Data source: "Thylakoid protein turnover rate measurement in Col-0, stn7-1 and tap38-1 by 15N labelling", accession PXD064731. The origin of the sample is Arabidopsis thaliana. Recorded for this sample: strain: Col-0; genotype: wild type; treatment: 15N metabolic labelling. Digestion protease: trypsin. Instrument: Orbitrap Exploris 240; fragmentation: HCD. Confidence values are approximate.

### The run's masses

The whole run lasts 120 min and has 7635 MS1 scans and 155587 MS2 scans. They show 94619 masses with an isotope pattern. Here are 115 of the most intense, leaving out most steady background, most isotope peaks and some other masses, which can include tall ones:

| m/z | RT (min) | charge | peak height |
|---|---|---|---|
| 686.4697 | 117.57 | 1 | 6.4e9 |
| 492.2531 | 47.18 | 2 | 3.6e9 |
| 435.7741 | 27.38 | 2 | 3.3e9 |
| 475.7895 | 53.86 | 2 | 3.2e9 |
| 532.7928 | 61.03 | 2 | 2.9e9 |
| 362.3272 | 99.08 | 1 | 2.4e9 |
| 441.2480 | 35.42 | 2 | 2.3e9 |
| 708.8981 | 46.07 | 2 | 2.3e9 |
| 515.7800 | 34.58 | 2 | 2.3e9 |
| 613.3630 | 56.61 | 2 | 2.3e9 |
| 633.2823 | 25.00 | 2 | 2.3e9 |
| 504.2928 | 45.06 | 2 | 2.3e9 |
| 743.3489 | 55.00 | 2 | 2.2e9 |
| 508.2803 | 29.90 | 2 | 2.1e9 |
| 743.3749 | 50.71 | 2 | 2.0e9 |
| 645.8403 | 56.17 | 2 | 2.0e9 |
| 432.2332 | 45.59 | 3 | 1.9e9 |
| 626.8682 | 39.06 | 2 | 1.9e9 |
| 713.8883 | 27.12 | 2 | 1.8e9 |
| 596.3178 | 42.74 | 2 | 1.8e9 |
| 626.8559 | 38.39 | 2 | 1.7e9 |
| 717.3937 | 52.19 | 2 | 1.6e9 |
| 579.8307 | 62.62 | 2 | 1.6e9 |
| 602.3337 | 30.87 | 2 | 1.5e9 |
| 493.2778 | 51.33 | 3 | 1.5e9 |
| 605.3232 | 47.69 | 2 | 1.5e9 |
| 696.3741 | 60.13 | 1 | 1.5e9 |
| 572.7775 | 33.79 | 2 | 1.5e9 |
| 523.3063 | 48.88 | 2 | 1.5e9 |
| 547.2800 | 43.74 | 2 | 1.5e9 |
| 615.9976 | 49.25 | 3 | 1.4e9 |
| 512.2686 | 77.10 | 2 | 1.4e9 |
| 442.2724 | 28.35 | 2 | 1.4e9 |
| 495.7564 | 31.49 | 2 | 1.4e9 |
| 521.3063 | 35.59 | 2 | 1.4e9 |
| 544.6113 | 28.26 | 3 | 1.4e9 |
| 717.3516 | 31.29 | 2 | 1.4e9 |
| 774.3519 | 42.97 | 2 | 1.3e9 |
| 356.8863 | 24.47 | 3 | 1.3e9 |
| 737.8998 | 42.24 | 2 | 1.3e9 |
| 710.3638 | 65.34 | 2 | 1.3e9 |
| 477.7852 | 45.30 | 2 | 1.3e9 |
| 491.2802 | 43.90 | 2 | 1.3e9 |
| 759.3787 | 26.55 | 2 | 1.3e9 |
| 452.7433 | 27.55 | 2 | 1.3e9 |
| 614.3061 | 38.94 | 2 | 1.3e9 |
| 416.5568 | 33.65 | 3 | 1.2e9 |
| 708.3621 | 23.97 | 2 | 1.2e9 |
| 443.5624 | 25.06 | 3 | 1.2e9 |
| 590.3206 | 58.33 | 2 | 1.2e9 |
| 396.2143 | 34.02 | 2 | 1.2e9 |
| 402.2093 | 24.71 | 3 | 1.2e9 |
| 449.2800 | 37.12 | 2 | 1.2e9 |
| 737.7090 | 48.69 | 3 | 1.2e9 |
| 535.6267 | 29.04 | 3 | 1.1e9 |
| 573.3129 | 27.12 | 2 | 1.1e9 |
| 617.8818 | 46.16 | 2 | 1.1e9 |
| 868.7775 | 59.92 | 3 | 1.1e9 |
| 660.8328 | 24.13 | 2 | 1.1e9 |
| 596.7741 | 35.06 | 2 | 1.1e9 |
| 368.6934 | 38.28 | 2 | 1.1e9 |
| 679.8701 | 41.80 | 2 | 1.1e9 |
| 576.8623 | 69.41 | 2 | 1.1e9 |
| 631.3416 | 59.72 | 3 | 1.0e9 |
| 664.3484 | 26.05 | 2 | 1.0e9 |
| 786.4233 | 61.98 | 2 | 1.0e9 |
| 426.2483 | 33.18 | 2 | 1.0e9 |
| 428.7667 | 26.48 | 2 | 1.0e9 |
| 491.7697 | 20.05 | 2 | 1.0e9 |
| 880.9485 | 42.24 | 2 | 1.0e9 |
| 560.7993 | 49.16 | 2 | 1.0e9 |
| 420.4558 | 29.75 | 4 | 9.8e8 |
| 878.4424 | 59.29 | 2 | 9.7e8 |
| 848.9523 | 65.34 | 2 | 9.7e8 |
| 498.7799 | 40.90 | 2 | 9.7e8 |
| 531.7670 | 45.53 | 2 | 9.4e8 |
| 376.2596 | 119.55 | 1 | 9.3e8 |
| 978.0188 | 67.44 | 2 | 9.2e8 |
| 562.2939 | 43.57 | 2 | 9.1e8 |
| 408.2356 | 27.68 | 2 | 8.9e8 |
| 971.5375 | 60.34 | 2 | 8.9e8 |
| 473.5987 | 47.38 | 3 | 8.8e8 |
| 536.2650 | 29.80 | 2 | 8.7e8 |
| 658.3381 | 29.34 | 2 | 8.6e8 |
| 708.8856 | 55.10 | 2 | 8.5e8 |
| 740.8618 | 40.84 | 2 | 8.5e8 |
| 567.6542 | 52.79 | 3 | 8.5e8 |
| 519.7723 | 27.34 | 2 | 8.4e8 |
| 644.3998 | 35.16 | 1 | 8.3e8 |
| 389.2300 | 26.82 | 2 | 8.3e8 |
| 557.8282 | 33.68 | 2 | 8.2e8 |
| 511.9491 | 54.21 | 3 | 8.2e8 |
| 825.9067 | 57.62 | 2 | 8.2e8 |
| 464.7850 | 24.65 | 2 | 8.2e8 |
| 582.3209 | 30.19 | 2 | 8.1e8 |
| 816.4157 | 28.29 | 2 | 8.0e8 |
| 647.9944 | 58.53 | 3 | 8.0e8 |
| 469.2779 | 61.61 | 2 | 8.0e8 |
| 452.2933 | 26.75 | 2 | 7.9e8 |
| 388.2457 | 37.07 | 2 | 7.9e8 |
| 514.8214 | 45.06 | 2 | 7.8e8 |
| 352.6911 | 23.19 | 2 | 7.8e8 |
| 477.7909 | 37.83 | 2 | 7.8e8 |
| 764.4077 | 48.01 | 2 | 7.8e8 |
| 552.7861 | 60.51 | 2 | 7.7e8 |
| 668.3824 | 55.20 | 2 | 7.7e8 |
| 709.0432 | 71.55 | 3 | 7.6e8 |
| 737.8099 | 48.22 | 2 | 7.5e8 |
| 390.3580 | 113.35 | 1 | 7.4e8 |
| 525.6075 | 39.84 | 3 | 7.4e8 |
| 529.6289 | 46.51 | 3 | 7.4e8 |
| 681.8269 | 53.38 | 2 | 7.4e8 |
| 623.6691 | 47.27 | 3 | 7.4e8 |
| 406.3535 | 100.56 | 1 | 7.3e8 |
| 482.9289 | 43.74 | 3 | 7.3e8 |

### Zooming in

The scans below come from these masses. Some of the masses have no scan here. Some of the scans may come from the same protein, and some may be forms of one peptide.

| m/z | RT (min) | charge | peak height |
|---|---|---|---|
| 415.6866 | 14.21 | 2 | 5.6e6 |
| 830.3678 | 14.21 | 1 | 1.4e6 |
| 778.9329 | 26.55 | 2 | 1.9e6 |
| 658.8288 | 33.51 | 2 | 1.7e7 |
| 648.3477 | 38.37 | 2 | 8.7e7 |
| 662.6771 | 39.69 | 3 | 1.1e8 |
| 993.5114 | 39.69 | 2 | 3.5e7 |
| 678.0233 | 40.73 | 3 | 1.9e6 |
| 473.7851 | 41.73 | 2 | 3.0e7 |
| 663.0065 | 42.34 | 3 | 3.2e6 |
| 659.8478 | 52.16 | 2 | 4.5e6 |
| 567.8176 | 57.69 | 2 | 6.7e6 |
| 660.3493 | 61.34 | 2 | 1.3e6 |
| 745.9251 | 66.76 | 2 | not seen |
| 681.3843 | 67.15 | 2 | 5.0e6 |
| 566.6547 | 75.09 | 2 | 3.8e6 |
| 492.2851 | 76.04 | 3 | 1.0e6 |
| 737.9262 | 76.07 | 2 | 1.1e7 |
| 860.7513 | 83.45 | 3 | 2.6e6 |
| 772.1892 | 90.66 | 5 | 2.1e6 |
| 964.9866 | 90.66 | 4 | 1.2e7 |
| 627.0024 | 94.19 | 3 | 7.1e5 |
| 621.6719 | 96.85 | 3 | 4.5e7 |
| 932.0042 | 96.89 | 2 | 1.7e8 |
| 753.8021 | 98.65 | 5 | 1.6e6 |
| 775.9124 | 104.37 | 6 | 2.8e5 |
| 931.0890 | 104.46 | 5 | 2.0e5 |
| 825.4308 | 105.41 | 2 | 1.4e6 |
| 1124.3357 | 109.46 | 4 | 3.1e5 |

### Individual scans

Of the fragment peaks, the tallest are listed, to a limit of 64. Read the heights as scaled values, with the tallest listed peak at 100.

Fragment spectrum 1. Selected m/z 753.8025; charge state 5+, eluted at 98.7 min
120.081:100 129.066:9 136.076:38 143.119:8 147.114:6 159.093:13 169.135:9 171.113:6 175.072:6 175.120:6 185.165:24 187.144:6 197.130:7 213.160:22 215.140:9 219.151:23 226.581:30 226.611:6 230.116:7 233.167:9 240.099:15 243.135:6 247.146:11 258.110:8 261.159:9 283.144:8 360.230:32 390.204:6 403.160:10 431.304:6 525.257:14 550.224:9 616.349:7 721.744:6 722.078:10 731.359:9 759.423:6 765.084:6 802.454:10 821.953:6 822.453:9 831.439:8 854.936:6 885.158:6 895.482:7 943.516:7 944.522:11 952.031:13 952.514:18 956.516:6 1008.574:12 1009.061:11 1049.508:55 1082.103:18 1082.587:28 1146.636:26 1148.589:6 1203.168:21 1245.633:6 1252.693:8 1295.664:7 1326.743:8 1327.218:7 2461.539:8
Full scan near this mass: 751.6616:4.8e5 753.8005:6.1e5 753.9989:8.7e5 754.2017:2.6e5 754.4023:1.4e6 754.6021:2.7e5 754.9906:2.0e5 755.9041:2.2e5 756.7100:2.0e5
Explained peaks: 147.114 y1; 821.953 y12++; 895.482 y13++; 952.031 y14++; 1008.574 y15++; 1082.103 y16++; 721.744 y16+++; 1146.636 y17++; 1203.168 y18++; 802.454 y18+++; 1252.693 y19++; 258.110 b2; 943.516 y14-NH3++; 240.099 b2-H2O; 403.160 b3-H2O; 550.224 b4-H2O; 230.116 a2; 175.072 internal SS; 185.165 internal VI-CO; 187.144 internal TL-CO; 197.130 internal TL-H2O; 213.160 internal VI; 215.140 internal TL; 219.151 internal FV-CO; 243.135 internal IE; 247.146 internal FV; 360.230 internal LFV; 390.204 internal IEF; 120.081 F immonium; 136.076 Y immonium; 159.093 W immonium; 722.078 y16+++ 13C; 822.453 y12++ 13C
Proposed peptide: EQYFASSSTLFVIEFILFHYVEIRRWQDIK - very likely

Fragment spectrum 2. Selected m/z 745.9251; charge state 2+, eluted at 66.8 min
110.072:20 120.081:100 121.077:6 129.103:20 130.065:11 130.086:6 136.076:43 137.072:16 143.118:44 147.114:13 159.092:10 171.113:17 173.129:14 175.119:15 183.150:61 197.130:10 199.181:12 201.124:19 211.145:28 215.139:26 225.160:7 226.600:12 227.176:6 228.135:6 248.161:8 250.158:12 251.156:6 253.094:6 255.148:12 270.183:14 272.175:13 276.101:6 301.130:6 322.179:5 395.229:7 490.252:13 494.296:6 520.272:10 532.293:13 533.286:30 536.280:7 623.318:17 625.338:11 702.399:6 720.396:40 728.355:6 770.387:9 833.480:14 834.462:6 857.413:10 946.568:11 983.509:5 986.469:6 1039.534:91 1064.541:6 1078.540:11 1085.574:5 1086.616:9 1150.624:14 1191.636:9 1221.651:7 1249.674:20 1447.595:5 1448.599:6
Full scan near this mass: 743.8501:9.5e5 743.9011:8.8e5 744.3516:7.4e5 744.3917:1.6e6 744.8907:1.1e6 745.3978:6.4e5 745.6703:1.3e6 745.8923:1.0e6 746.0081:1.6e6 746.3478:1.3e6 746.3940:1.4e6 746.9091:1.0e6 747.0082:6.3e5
Explained peaks: 147.114 y1; 248.161 y2; 395.229 y3; 494.296 y4; 720.396 y6; 833.480 y7; 946.568 y8; 1150.624 y10; 1221.651 y11; 171.113 b2; 270.183 b3; 129.103 y1-H2O; 130.086 y1-NH3; 143.118 a2; 228.135 internal GVA; 276.101 internal AGM[Oxidation]; 120.081 F immonium
Proposed peptide: LGVAGM[Oxidation]LLPEVFTK - near certain

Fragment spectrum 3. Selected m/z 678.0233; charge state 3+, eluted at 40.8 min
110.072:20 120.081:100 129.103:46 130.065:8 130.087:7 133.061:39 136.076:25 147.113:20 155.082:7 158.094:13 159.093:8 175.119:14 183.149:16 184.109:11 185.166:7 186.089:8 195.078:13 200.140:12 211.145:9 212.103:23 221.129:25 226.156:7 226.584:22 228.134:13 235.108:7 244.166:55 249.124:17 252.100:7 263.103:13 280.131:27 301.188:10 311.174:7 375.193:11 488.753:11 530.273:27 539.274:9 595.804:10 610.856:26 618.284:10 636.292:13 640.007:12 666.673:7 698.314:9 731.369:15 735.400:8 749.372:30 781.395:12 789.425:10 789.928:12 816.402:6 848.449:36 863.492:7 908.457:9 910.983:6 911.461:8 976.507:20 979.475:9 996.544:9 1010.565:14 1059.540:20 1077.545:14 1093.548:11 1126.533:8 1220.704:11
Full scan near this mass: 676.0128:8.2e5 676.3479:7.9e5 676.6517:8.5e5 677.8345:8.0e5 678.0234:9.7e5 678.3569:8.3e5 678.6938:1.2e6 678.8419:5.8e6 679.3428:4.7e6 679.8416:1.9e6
Explained peaks: 147.113 y1; 244.166 y2; 735.400 y6; 863.492 y7; 1010.565 y8; 1220.704 y10; 610.856 y10++; 789.425 y13++; 910.983 y16++; 640.007 y17+++; 212.103 b2; 129.103 y1-H2O; 130.087 y1-NH3; 226.156 y2-H2O; 195.078 b2-NH3; 252.100 b3-NH3; 184.109 a2; 120.081 F immonium; 136.076 Y immonium; 789.928 y13++ 13C
Proposed peptide: NPGSVNQDPIFKQYSLPK - very likely

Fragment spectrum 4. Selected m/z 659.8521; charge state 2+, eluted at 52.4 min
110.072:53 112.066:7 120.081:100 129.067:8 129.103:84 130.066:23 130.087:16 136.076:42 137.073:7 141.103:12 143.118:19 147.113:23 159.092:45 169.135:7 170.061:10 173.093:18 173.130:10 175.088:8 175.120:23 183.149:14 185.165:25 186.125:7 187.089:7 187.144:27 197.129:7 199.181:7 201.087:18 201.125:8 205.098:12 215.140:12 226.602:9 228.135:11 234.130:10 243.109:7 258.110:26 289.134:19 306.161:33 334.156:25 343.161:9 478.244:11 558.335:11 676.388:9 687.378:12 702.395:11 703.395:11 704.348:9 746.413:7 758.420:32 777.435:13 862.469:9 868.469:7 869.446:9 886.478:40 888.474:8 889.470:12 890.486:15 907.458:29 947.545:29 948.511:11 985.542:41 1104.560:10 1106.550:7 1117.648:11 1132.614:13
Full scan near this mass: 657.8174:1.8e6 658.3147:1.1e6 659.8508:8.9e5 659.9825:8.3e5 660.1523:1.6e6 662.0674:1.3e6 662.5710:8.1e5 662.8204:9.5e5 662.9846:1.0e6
Explained peaks: 175.120 y1; 558.335 y5; 687.378 y6; 758.420 y7; 886.478 y8; 985.542 y9; 1132.614 y10; 334.156 b2; 868.469 y8-H2O; 869.446 y8-NH3; 306.161 a2; 120.081 F immonium; 159.092 W immonium
Proposed peptide: WFVQAELVNGR - near certain
Looks chimeric with: AEGLGLTLSSLEK [z=2] - 147.113 y1; 201.087 b2; 258.110 b3; 676.388 y6; 777.435 y7; 947.545 y9; 1117.648 y11

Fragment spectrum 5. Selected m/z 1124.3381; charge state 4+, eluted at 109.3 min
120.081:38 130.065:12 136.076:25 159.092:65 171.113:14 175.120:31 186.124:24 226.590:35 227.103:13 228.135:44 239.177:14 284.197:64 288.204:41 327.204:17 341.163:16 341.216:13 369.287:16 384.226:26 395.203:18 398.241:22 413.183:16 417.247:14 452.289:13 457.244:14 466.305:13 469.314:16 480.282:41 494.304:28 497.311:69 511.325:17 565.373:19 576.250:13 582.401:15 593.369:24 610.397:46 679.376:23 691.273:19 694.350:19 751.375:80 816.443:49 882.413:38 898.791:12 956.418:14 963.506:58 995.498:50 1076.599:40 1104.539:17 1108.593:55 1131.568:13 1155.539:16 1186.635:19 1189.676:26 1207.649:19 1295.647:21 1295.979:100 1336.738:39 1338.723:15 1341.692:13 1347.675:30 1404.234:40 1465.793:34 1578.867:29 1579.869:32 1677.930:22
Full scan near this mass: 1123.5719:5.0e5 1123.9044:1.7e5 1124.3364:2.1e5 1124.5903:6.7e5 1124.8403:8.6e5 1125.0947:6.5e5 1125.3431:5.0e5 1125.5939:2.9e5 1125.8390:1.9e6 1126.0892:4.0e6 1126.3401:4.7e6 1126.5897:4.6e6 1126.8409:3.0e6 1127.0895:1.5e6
Explained peaks: 175.120 y1; 288.204 y2; 417.247 y3; 679.376 y5; 816.443 y6; 963.506 y7; 1076.599 y8; 1189.676 y9; 1336.738 y10; 1465.793 y11; 1578.867 y12; 1677.930 y13; 1295.647 y32+++; 171.113 b2; 284.197 b3; 511.325 b5; 610.397 b6; 494.304 b5-NH3; 593.369 b6-NH3; 582.401 a6; 186.124 internal GK; 227.103 internal PE; 228.135 internal IN; 327.204 internal INV; 341.216 internal IIN; 398.241 internal GIIN; 413.183 internal PEW; 576.250 internal PEWY; 691.273 internal PEWYD; 120.081 F immonium; 136.076 Y immonium; 159.092 W immonium; 1579.869 y12 13C
Proposed peptide: IGIINVPEWYDAGKEQYFASSSTLFVIEFILFHYVEIR - very likely

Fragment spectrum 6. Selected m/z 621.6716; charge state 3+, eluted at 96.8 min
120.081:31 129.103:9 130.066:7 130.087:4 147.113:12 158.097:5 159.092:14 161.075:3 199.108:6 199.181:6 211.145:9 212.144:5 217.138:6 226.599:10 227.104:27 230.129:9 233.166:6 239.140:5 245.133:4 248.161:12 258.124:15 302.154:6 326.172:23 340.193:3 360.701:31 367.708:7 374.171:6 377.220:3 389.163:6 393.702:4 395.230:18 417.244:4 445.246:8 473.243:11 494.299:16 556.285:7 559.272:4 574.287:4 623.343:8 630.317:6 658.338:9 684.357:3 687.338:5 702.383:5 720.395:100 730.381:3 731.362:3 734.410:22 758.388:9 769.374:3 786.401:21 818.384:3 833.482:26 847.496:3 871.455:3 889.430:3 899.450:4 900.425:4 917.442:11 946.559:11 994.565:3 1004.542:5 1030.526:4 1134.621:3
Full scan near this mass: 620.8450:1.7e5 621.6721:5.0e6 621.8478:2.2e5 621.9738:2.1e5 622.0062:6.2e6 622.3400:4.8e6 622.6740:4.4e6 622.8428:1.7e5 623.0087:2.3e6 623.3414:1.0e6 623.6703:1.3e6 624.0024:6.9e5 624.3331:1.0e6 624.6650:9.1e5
Relative to scan 2, this peptide measures about 372.16 Da heavier. Recurring here: that scan's y1, y2, y3, y4, y6, y7 and y8.
Explained peaks: 147.113 y1; 248.161 y2; 395.230 y3; 494.299 y4; 623.343 y5; 720.395 y6; 360.701 y6++; 833.482 y7; 417.244 y7++; 946.559 y8; 1134.621 y10; 258.124 b2; 389.163 b3; 559.272 b5; 658.338 b6; 786.401 b8; 917.442 b9; 1030.526 b10; 129.103 y1-H2O; 130.087 y1-NH3; 377.220 y3-H2O; 239.140 y4-NH3++; 702.383 y6-H2O; 230.129 a2; 199.108 internal PE-CO; 211.145 internal LP; 217.138 internal ML-CO; 227.104 internal PE; 245.133 internal ML; 302.154 internal MLG; 326.172 internal PEV; 473.243 internal PEVF; 574.287 internal PEVFT; 120.081 F immonium; 159.092 W immonium
Proposed peptide: WAMLGVAGMLLPEVFTK - near certain

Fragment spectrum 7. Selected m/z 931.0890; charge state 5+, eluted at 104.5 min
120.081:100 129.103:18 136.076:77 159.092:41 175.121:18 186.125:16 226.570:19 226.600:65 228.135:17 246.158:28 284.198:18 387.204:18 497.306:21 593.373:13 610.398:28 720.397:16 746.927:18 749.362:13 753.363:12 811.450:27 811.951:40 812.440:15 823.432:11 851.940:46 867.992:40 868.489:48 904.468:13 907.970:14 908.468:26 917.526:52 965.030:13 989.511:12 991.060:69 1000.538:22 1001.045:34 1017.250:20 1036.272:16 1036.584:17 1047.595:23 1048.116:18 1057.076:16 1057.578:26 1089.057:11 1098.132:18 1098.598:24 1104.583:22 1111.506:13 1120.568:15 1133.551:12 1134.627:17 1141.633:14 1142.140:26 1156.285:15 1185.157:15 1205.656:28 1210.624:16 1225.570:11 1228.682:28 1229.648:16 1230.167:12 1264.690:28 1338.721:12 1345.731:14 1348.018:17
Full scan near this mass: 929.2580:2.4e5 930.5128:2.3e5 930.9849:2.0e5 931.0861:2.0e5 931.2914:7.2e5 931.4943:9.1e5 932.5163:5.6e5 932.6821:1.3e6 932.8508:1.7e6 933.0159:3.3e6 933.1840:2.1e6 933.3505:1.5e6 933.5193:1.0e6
Explained peaks: 175.121 y1; 746.927 y11++; 811.450 y12++; 867.992 y13++; 917.526 y14++; 991.060 y15++; 1047.595 y16++; 1098.132 y17++; 1141.633 y18++; 1185.157 y19++; 1228.682 y20++; 284.198 b3; 610.398 b6; 593.373 b6-NH3; 1089.057 b19-H2O++; 120.081 F immonium; 136.076 Y immonium; 159.092 W immonium; 811.951 y12++ 13C; 868.489 y13++ 13C; 1142.140 y18++ 13C
Proposed peptide: IGIINVPEWYDAGKEQYFASSSTLFVIEFILFHYVEIRR isolated at M+1 - likely; alternatively IGIINVPEWYDAGKEQ[Deamidated]YFASSSTLFVIEFILFHYVEIRR - long shot
Deamidation and a 13C precursor both add about 1 Da.

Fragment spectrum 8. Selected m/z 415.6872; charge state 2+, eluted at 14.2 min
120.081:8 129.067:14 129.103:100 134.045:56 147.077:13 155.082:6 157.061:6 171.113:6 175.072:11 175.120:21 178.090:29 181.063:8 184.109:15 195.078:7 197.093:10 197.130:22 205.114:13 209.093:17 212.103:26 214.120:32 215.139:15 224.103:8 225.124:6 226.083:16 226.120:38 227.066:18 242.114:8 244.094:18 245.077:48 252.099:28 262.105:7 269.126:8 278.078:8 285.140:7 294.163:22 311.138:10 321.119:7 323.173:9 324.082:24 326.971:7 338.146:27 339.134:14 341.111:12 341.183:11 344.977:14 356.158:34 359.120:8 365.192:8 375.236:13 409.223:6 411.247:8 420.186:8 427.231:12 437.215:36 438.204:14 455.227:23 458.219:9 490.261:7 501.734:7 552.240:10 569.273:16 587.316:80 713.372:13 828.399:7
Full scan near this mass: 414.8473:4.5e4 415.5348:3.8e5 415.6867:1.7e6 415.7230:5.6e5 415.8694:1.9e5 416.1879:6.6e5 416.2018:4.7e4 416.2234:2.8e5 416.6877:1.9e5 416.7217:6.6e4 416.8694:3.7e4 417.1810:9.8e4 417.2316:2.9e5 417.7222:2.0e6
Explained peaks: 134.045 y1; 262.105 y2; 212.103 b2; 269.126 b3; 356.158 b4; 455.227 b5; 569.273 b6; 244.094 y2-H2O; 245.077 y2-NH3; 359.120 y3-NH3; 195.078 b2-NH3; 252.099 b3-NH3; 338.146 b4-H2O; 339.134 b4-NH3; 437.215 b5-H2O; 438.204 b5-NH3; 552.240 b6-NH3; 184.109 a2; 427.231 a5; 224.103 internal PGS-H2O; 242.114 internal PGS; 341.183 internal PGSV
Proposed peptide: NPGSVNQD - near certain

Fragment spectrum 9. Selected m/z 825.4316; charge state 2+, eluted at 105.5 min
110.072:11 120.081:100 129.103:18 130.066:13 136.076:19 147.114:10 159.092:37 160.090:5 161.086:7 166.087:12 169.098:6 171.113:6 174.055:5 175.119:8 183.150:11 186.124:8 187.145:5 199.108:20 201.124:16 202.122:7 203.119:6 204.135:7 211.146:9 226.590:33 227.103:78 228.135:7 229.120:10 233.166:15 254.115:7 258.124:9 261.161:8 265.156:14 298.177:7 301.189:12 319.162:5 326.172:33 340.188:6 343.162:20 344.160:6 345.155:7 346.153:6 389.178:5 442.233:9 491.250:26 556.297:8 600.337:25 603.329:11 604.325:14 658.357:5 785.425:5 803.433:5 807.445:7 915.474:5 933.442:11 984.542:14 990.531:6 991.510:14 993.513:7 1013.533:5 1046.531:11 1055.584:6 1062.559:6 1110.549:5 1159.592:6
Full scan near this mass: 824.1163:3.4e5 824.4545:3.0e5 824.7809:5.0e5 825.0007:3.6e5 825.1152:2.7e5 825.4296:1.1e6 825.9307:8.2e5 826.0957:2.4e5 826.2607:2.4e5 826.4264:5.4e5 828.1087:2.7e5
Explained peaks: 166.087 y1; 265.156 y2; 491.250 y4; 604.325 y5; 258.124 b2; 933.442 b9; 1046.531 b10; 1159.592 b11; 228.135 internal GVA; 326.172 internal PEV; 340.188 internal LPE; 120.081 F immonium; 159.092 W immonium
Proposed peptide: WAMLGVAGM[Oxidation]LLPEVF - long shot; alternatively WAM[Oxidation]LGVAGMLLPEVF - long shot
These differ only in where the modification sits.

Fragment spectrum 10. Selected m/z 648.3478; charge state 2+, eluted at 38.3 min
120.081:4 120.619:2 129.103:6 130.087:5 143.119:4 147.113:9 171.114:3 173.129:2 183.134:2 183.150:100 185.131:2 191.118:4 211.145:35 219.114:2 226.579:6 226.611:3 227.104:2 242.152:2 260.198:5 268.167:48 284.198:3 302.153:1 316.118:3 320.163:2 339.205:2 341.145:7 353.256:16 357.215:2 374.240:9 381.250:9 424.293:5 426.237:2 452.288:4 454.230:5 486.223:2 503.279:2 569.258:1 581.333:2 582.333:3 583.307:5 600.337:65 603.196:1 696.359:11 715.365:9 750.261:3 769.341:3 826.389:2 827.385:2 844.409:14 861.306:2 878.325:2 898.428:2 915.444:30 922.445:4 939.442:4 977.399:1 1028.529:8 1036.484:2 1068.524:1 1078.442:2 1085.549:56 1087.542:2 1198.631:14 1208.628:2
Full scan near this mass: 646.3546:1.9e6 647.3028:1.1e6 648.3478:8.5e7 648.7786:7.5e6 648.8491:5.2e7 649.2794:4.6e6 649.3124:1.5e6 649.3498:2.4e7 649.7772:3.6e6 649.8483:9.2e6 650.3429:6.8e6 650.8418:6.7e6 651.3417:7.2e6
Explained peaks: 147.113 y1; 260.198 y2; 374.240 y3; 503.279 y4; 600.337 y5; 715.365 y6; 844.409 y7; 915.444 y8; 1028.529 y9; 1085.549 y10; 1198.631 y11; 211.145 b2; 268.167 b3; 381.250 b4; 452.288 b5; 581.333 b6; 696.359 b7; 129.103 y1-H2O; 130.087 y1-NH3; 357.215 y3-NH3; 583.307 y5-NH3; 826.389 y7-H2O; 827.385 y7-NH3; 1068.524 y10-NH3; 183.150 a2; 353.256 a4; 424.293 a5; 143.119 internal LG-CO; 171.114 internal LG; 185.131 internal LA; 227.104 internal PE; 242.152 internal GLA; 284.198 internal LGL; 341.145 internal PEN; 454.230 internal PENL
Proposed peptide: PLGLAEDPENLK - near certain

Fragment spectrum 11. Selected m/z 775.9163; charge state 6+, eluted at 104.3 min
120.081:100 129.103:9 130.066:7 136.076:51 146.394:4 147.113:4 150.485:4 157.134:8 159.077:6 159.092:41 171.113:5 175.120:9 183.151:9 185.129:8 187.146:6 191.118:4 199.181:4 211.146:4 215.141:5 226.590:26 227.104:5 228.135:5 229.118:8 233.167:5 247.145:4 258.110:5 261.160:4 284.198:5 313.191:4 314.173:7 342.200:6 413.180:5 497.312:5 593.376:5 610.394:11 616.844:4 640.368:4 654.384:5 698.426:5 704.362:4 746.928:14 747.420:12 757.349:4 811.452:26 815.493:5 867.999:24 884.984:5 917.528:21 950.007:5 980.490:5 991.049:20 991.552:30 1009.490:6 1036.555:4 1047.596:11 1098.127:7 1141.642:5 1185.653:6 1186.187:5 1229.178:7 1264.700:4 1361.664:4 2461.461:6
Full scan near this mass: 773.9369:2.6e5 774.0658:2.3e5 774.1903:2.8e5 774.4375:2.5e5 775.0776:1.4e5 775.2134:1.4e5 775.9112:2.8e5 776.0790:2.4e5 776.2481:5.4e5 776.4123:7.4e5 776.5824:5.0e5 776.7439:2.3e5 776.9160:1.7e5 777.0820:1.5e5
Relative to scan 5, this peptide measures about 156.13 Da heavier. Shared peaks include scan 5's b2, b3, b6 and y1.
Explained peaks: 175.120 y1; 616.844 y9++; 746.928 y11++; 811.452 y12++; 867.999 y13++; 917.528 y14++; 991.049 y15++; 1047.596 y16++; 1098.127 y17++; 1141.642 y18++; 171.113 b2; 284.198 b3; 610.394 b6; 1185.653 b10; 593.376 b6-NH3; 980.490 b17-NH3++; 159.077 internal AS; 187.146 internal TL-CO; 215.141 internal TL; 227.104 internal PE; 228.135 internal IN; 229.118 internal VE; 233.167 internal LF-CO; 247.145 internal FV; 258.110 internal EQ; 261.160 internal LF; 120.081 F immonium; 136.076 Y immonium; 159.092 W immonium; 991.552 y15++ 13C
Proposed peptide: IGIINVPEWYDAGKEQYFASSSTLFVIEFILFHYVEIRR - very likely

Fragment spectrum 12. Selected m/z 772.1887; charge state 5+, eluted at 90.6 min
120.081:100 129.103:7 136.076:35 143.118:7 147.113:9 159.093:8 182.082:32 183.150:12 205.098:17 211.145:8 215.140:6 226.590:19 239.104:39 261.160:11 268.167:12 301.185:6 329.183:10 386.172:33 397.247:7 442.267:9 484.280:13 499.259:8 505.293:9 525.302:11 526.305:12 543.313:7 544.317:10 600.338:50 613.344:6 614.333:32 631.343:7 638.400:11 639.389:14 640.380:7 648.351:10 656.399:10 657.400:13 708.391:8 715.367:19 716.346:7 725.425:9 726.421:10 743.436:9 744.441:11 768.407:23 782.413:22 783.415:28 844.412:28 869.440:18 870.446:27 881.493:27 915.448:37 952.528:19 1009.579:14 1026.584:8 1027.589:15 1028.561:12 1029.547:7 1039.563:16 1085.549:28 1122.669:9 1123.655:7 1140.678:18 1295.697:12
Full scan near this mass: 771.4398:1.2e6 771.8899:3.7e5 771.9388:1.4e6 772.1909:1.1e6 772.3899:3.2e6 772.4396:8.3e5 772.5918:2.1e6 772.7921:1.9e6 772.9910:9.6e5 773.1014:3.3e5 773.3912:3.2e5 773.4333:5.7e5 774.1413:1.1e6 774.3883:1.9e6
Relative to scan 10, this peptide measures about 2561.23 Da heavier. The peaks in common include scan 10's y1, y5, y6, y7, y8 and y10.
Explained peaks: 147.113 y1; 600.338 y5; 715.367 y6; 844.412 y7; 915.448 y8; 1085.549 y10; 1295.697 y12; 648.351 y12++; 614.333 b5; 768.407 b7; 881.493 b8; 952.528 b9; 1039.563 b10; 129.103 y1-H2O; 183.150 internal LP-CO; 205.098 internal GF; 211.145 internal LP; 215.140 internal LT; 268.167 internal LPG; 329.183 internal GLAS; 120.081 F immonium; 136.076 Y immonium; 159.093 W immonium
Proposed peptide: KGEWLPGLASPDYLTGSLAGDNGFDPLGLAEDPENLK - very likely

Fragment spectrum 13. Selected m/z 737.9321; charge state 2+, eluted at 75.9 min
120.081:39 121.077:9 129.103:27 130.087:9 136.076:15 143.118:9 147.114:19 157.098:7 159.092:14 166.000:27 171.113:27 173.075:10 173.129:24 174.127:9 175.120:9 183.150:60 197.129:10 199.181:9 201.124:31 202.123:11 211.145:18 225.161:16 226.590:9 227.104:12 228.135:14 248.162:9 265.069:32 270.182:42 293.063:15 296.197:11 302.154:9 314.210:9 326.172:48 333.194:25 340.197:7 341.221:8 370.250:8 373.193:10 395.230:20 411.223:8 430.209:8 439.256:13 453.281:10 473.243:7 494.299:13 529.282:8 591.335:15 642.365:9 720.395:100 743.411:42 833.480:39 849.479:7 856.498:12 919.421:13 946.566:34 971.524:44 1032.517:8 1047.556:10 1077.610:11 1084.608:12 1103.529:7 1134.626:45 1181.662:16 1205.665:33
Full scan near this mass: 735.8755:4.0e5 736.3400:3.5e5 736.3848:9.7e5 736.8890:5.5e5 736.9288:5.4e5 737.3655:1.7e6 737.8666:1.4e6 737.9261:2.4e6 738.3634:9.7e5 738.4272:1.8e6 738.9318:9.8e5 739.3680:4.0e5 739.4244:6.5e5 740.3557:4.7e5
Relative to scan 2, this peptide measures about 15.99 Da lighter. Recurring here: scan 2's b3, y1, y2, y3, y4, y6, y7 and y8. Shifted by that mass: that scan's y10 to 1134.626, y11 to 1205.665.
Explained peaks: 147.114 y1; 248.162 y2; 395.230 y3; 494.299 y4; 720.395 y6; 833.480 y7; 946.566 y8; 1077.610 y9; 1134.626 y10; 1205.665 y11; 171.113 b2; 270.182 b3; 341.221 b4; 529.282 b6; 642.365 b7; 129.103 y1-H2O; 130.087 y1-NH3; 143.118 a2; 228.135 internal GVA; 302.154 internal GML; 326.172 internal PEV; 373.193 internal AGML; 439.256 internal LPEV; 473.243 internal PEVF; 120.081 F immonium
Proposed peptide: LGVAGMLLPEVFTK - very likely

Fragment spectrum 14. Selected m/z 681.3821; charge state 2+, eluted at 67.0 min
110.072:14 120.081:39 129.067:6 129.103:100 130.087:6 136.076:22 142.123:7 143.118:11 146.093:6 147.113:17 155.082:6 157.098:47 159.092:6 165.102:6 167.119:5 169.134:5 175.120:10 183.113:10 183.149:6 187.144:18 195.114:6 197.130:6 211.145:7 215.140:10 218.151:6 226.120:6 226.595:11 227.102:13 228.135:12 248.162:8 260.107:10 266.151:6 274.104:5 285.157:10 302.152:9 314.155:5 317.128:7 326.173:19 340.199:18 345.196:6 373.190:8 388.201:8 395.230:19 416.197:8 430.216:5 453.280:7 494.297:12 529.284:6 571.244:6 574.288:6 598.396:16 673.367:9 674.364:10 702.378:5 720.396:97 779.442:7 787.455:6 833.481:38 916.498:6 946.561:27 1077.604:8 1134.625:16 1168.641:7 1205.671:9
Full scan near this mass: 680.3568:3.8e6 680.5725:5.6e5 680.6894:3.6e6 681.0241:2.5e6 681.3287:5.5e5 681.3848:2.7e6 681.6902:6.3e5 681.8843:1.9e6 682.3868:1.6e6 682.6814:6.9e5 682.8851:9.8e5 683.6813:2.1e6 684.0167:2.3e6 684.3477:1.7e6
Against scan 13, this peptide measures about 113.10 Da lighter. The peaks in common include scan 13's y3, y4, y6, y7, y8, y9, y10 and y11.
Explained peaks: 147.113 y1; 248.162 y2; 395.230 y3; 494.297 y4; 720.396 y6; 833.481 y7; 946.561 y8; 1077.604 y9; 1134.625 y10; 1205.671 y11; 157.098 b2; 228.135 b3; 285.157 b4; 416.197 b5; 529.284 b6; 130.087 y1-NH3; 702.378 y6-H2O; 129.103 a2; 388.201 a5; 129.067 internal AG; 183.149 internal LP-CO; 211.145 internal LP; 227.102 internal PE; 260.107 internal AGM; 302.152 internal GML; 326.173 internal PEV; 373.190 internal AGML; 574.288 internal PEVFT; 120.081 F immonium
Proposed peptide: GVAGMLLPEVFTK - near certain

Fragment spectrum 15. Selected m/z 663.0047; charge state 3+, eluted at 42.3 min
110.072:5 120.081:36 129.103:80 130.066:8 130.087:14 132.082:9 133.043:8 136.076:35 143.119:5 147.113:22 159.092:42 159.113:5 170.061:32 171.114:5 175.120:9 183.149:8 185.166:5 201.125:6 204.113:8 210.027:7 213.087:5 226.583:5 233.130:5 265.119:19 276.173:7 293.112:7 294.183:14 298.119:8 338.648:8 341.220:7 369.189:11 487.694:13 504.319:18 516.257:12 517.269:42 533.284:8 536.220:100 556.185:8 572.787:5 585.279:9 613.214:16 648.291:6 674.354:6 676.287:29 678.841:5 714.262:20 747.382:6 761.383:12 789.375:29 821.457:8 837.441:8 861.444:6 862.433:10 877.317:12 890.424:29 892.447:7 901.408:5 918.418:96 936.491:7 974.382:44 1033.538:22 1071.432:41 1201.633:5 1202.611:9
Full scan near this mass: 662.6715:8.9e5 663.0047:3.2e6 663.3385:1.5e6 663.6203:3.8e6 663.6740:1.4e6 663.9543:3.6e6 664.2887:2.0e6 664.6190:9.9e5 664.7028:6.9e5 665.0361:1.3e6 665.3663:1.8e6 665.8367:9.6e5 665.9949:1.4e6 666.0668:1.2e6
Explained peaks: 147.113 y1; 294.183 y2; 504.319 y4; 862.433 y7; 1202.611 y11; 129.103 y1-H2O; 130.087 y1-NH3; 276.173 y2-H2O; 516.257 y9-NH3++; 892.447 y16-NH3++; 298.119 b2-NH3; 120.081 F immonium; 159.092 W immonium
Proposed peptide: WQDIKNPGSVN[Deamidated]QDPIFK - toss-up; alternatively WQDIKNPGSVNQ[Deamidated]DPIFK - long shot; alternatively WQDIKN[Deamidated]PGSVNQDPIFK - long shot
These differ only in where the modification sits.

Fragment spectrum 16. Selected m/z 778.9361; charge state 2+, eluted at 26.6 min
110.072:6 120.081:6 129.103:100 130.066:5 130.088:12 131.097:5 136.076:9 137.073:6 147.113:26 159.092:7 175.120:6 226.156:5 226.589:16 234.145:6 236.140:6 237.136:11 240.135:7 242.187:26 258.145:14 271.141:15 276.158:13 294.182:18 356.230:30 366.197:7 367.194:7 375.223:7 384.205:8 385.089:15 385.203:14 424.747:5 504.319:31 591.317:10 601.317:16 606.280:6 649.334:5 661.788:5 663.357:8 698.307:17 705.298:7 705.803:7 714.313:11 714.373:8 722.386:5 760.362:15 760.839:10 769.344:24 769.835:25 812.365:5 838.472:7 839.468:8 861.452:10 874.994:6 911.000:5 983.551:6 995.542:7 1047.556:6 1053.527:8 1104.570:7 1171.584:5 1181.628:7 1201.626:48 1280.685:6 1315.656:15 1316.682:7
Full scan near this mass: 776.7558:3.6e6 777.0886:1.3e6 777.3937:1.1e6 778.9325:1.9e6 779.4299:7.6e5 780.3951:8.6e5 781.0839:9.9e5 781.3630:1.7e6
Explained peaks: 147.113 y1; 294.182 y2; 504.319 y4; 861.452 y7; 1047.556 y9; 1104.570 y10; 1201.626 y11; 601.317 y11++; 1315.656 y12; 722.386 y13++; 242.187 b2; 356.230 b3; 1053.527 b10; 129.103 y1-H2O; 130.088 y1-NH3; 649.334 y12-H2O++; 120.081 F immonium
Proposed peptide: IKNPGSVNQDPIFK - near certain

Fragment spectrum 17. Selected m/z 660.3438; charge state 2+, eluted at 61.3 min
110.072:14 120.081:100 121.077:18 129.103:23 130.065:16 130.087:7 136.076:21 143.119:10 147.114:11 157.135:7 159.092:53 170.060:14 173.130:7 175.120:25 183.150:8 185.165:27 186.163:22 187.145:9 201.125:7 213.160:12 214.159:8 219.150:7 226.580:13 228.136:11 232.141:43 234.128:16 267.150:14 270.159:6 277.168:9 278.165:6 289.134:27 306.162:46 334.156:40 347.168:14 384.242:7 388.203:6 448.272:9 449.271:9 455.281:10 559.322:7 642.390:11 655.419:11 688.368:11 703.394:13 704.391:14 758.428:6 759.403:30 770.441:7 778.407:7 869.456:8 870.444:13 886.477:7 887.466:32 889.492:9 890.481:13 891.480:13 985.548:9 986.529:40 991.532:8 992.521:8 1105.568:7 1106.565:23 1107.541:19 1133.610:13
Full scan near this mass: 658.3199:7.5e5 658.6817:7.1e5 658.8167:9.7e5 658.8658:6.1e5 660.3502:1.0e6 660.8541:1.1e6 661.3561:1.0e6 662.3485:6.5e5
Relative to scan 4, this peptide measures about 0.98 Da heavier. Recurring here: that scan's b2 and y1. Shifted by that mass: that scan's y5 to 559.322, y6 to 688.368, y7 to 759.403, y8 to 887.466, y9 to 986.529.
Explained peaks: 175.120 y1; 232.141 y2; 347.168 y3; 559.322 y5; 688.368 y6; 759.403 y7; 887.466 y8; 986.529 y9; 1133.610 y10; 334.156 b2; 869.456 y8-H2O; 306.162 a2; 185.165 internal LV-CO; 213.160 internal LV; 228.136 internal VQ; 120.081 F immonium; 159.092 W immonium
Proposed peptide: WFVQAELVN[Deamidated]GR - near certain

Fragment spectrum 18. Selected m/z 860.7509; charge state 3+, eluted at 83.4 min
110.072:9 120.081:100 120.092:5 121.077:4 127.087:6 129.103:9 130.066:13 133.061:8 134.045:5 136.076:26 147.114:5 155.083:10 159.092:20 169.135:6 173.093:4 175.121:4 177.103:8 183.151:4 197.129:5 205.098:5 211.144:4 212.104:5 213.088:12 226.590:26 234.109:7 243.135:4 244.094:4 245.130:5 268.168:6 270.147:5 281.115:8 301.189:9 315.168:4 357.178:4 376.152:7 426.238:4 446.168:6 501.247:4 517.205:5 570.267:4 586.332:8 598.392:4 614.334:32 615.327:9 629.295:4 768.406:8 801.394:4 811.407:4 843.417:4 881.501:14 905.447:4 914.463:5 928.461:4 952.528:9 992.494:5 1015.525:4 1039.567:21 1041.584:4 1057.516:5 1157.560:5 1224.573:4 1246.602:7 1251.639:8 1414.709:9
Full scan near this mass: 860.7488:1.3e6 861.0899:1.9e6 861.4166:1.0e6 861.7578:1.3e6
Relative to scan 12, this peptide measures about 1276.68 Da lighter. Shared peaks include scan 12's b5, b7, b8, b9 and b10.
Explained peaks: 134.045 y1; 281.115 y2; 315.168 b3; 501.247 b4; 614.334 b5; 768.406 b7; 881.501 b8; 952.528 b9; 1039.567 b10; 1251.639 b12; 1414.709 b13; 127.087 internal PG-CO; 155.083 internal PG; 177.103 internal GF-CO; 183.151 internal LP-CO; 205.098 internal GF; 211.144 internal LP; 213.088 internal PD; 244.094 internal AGD; 268.168 internal LPG; 357.178 internal LAGD; 376.152 internal PDY; 426.238 internal PGLAS; 120.081 F immonium; 136.076 Y immonium; 159.092 W immonium
Proposed peptide: KGEWLPGLASPDYLTGSLAGDNGFD - near certain

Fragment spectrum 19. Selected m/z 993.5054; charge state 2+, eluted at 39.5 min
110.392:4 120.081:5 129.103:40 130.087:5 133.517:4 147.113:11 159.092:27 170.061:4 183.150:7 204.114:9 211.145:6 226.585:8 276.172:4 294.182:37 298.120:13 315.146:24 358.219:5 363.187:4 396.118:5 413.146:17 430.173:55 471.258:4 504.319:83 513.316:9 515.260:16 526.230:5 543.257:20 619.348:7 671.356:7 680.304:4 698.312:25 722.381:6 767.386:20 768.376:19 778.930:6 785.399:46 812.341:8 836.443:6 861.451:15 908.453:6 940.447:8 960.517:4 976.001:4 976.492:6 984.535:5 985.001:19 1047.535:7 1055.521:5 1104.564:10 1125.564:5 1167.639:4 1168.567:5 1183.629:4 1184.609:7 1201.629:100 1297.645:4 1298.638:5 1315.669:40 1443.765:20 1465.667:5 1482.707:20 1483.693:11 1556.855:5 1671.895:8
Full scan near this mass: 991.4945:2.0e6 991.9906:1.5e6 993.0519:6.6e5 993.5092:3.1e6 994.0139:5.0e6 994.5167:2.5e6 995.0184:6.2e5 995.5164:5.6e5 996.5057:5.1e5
Relative to scan 16, this peptide measures about 429.14 Da heavier. Recurring here: that scan's y1, y2, y4, y7, y10, y11, y12 and y13++.
Explained peaks: 147.113 y1; 294.182 y2; 504.319 y4; 619.348 y5; 861.451 y7; 960.517 y8; 1104.564 y10; 1201.629 y11; 1315.669 y12; 1443.765 y13; 722.381 y13++; 1556.855 y14; 778.930 y14++; 1671.895 y15; 836.443 y15++; 315.146 b2; 430.173 b3; 543.257 b4; 671.356 b5; 785.399 b6; 1125.564 b10; 1482.707 b13; 129.103 y1-H2O; 130.087 y1-NH3; 276.172 y2-H2O; 1183.629 y11-H2O; 1184.609 y11-NH3; 1297.645 y12-H2O; 1298.638 y12-NH3; 298.120 b2-NH3; 413.146 b3-NH3; 526.230 b4-NH3; 767.386 b6-H2O; 768.376 b6-NH3; 1465.667 b13-NH3; 515.260 a4; 985.001 parent-NH3++; 183.150 internal PI-CO; 211.145 internal PI; 471.258 internal DIKN; 120.081 F immonium; 159.092 W immonium
Proposed peptide: WQDIKNPGSVNQDPIFK - near certain

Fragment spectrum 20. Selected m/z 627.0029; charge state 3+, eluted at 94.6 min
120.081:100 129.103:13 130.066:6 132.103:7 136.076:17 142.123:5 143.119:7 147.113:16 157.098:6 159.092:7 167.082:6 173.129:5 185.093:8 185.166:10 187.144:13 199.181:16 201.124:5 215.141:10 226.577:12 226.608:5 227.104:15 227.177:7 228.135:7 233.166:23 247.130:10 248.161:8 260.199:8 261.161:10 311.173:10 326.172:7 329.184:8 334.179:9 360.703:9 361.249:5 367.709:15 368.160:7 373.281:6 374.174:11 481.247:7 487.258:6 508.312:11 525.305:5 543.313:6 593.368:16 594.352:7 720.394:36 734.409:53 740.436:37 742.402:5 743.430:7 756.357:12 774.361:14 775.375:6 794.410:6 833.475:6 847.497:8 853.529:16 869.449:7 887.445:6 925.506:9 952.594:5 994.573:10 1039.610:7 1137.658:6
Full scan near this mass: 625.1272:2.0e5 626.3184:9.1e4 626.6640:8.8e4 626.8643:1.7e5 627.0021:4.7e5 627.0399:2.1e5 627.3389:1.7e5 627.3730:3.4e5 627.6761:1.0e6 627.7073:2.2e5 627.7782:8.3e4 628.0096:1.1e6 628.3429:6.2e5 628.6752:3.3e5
Explained peaks: 147.113 y1; 248.161 y2; 720.394 y6; 360.703 y6++; 833.475 y7; 129.103 y1-H2O; 228.135 internal GVA; 326.172 internal PEV; 120.081 F immonium; 159.092 W immonium
Proposed peptide: WAMLGVAGM[Oxidation]LLPEVFTK - toss-up; alternatively WAM[Oxidation]LGVAGMLLPEVFTK - toss-up
These differ only in where the modification sits.

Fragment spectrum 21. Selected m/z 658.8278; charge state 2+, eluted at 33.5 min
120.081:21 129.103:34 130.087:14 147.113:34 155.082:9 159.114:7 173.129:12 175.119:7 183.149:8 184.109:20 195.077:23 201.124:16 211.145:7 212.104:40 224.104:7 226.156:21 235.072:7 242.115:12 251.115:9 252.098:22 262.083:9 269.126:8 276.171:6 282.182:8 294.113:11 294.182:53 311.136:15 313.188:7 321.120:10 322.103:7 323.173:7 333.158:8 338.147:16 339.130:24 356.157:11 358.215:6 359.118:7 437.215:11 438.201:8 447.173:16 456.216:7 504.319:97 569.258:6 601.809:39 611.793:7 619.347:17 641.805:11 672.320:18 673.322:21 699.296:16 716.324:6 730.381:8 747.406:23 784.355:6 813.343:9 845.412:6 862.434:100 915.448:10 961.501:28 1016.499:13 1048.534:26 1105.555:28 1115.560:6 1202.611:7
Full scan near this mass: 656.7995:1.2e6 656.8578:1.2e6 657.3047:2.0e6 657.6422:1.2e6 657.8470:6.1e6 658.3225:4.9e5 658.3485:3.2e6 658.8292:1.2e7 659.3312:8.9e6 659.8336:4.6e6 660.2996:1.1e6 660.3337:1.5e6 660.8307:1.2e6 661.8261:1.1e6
Against scan 16, the neutral mass is about 240.22 Da lighter. Recurring here: that scan's y1, y2 and y4.
Explained peaks: 147.113 y1; 294.182 y2; 504.319 y4; 619.347 y5; 747.406 y6; 862.434 y7; 961.501 y8; 1048.534 y9; 1105.555 y10; 1202.611 y11; 601.809 y11++; 212.104 b2; 269.126 b3; 356.157 b4; 813.343 b8; 129.103 y1-H2O; 130.087 y1-NH3; 276.171 y2-H2O; 730.381 y6-NH3; 845.412 y7-NH3; 195.077 b2-NH3; 251.115 b3-H2O; 252.098 b3-NH3; 338.147 b4-H2O; 339.130 b4-NH3; 437.215 b5-H2O; 438.201 b5-NH3; 184.109 a2; 155.082 internal PG; 183.149 internal PI-CO; 211.145 internal PI; 224.104 internal PGS-H2O; 242.115 internal PGS; 358.215 internal PIF; 359.118 internal N[Deamidated]QD; 120.081 F immonium
Proposed peptide: NPGSVN[Deamidated]QDPIFK - very likely

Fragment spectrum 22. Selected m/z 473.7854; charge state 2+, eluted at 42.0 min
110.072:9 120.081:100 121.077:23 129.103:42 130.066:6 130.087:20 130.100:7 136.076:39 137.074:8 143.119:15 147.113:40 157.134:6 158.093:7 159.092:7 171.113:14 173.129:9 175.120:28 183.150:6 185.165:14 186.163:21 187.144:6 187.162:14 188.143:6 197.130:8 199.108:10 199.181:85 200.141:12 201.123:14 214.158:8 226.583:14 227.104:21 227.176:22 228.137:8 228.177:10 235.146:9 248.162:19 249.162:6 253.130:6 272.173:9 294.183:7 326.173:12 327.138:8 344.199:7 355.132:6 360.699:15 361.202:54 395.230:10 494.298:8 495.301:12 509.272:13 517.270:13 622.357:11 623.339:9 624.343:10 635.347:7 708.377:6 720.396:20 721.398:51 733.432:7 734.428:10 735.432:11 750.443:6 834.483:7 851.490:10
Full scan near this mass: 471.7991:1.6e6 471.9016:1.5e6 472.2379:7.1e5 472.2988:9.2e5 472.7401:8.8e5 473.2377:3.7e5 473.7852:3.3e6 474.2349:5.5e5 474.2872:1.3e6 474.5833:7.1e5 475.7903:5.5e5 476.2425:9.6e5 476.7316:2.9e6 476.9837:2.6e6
Relative to scan 14, this peptide measures about 415.19 Da lighter. Recurring here: that scan's y1, y2, y3, y4 and y6.
Explained peaks: 147.113 y1; 248.162 y2; 395.230 y3; 494.298 y4; 623.339 y5; 720.396 y6; 360.699 y6++; 227.176 b2; 129.103 y1-H2O; 130.087 y1-NH3; 199.181 a2; 326.173 internal PEV; 120.081 F immonium
Proposed peptide: LLPEVFTK - near certain

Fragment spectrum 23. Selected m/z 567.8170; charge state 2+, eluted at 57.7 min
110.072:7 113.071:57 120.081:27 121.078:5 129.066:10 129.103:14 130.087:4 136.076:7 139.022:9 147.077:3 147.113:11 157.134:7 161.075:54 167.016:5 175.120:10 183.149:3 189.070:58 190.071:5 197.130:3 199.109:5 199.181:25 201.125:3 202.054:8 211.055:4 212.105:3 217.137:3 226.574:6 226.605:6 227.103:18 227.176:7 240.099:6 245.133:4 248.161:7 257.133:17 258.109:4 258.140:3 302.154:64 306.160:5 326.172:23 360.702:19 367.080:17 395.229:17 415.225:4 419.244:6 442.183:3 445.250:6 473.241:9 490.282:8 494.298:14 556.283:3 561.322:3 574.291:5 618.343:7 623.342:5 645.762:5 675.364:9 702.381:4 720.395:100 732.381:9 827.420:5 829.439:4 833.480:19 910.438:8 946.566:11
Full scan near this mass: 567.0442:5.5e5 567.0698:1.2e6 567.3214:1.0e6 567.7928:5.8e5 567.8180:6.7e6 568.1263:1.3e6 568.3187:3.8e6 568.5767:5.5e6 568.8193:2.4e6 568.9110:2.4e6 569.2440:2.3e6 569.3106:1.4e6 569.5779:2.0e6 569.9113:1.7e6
Relative to scan 22, the neutral mass is about 188.06 Da heavier. The peaks in common include that scan's y1, y2, y3, y4, y5, y6 and y6++.
Explained peaks: 147.113 y1; 248.161 y2; 395.229 y3; 494.298 y4; 623.342 y5; 720.395 y6; 360.702 y6++; 833.480 y7; 946.566 y8; 189.070 b2; 302.154 b3; 129.103 y1-H2O; 130.087 y1-NH3; 702.381 y6-H2O; 161.075 a2; 199.109 internal PE-CO; 199.181 internal LL-CO; 217.137 internal ML-CO; 227.103 internal PE; 227.176 internal LL; 245.133 internal ML; 326.172 internal PEV; 473.241 internal PEVF; 574.291 internal PEVFT; 120.081 F immonium
Proposed peptide: GMLLPEVFTK - near certain

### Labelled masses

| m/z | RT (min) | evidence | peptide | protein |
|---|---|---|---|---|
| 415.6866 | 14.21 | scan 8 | NPGSVNQD | LHCA4 |
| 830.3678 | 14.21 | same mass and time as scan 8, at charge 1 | NPGSVNQD | LHCA4 |
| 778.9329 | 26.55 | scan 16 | IKNPGSVNQDPIFK | LHCA4 |
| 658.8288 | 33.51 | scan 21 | NPGSVN[Deamidated]QDPIFK | LHCA4 |
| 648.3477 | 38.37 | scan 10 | PLGLAEDPENLK | LHCA4 |
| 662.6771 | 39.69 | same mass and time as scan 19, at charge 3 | WQDIKNPGSVNQDPIFK | LHCA4 |
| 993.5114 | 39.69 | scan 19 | WQDIKNPGSVNQDPIFK | LHCA4 |
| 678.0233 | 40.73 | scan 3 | NPGSVNQDPIFKQYSLPK | LHCA4 |
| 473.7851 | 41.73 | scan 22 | LLPEVFTK | LHCA4 |
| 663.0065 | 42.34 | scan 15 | WQDIKNPGSVN[Deamidated]QDPIFK (site uncertain) | LHCA4 |
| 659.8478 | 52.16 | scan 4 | WFVQAELVNGR | LHCA4 |
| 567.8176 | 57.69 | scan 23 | GMLLPEVFTK | LHCA4 |
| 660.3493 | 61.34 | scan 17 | WFVQAELVN[Deamidated]GR | LHCA4 |
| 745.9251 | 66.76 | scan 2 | LGVAGM[Oxidation]LLPEVFTK | LHCA4 |
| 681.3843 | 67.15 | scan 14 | GVAGMLLPEVFTK | LHCA4 |
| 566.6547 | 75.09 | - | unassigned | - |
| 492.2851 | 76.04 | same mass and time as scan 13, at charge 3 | LGVAGMLLPEVFTK | LHCA4 |
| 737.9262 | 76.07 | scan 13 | LGVAGMLLPEVFTK | LHCA4 |
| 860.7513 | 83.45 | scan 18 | KGEWLPGLASPDYLTGSLAGDNGFD | LHCA4 |
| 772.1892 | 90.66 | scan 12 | KGEWLPGLASPDYLTGSLAGDNGFDPLGLAEDPENLK | LHCA4 |
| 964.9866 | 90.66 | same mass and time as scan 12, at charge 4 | KGEWLPGLASPDYLTGSLAGDNGFDPLGLAEDPENLK | LHCA4 |
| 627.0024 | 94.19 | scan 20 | WAMLGVAGM[Oxidation]LLPEVFTK (site uncertain) | LHCA4 |
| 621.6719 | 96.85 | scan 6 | WAMLGVAGMLLPEVFTK | LHCA4 |
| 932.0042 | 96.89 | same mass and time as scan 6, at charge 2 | WAMLGVAGMLLPEVFTK | LHCA4 |
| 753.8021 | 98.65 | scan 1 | EQYFASSSTLFVIEFILFHYVEIRRWQDIK | LHCA4 |
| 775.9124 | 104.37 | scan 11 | IGIINVPEWYDAGKEQYFASSSTLFVIEFILFHYVEIRR | LHCA4 |
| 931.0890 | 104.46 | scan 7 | IGIINVPEWYDAGKEQYFASSSTLFVIEFILFHYVEIRR isolated at M+1 (uncertain) | LHCA4, if the peptide is right |
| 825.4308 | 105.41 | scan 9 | WAMLGVAGM[Oxidation]LLPEVF (only a guess) | LHCA4, if the peptide is right |
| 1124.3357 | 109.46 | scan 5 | IGIINVPEWYDAGKEQYFASSSTLFVIEFILFHYVEIR | LHCA4 |

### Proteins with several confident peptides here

- Scans 1, 2, 3, 4, 5, 6, 8, 10, 11, 12, 13, 14, 15, 16, 17, 18, 19, 20, 21, 22 and 23: 17 peptides of Chlorophyll a-b binding protein 4, chloroplastic (LHCA4, P27521). These scans cover residues 54-180 of its 251 residues. Scans 7 and 9 may belong here too.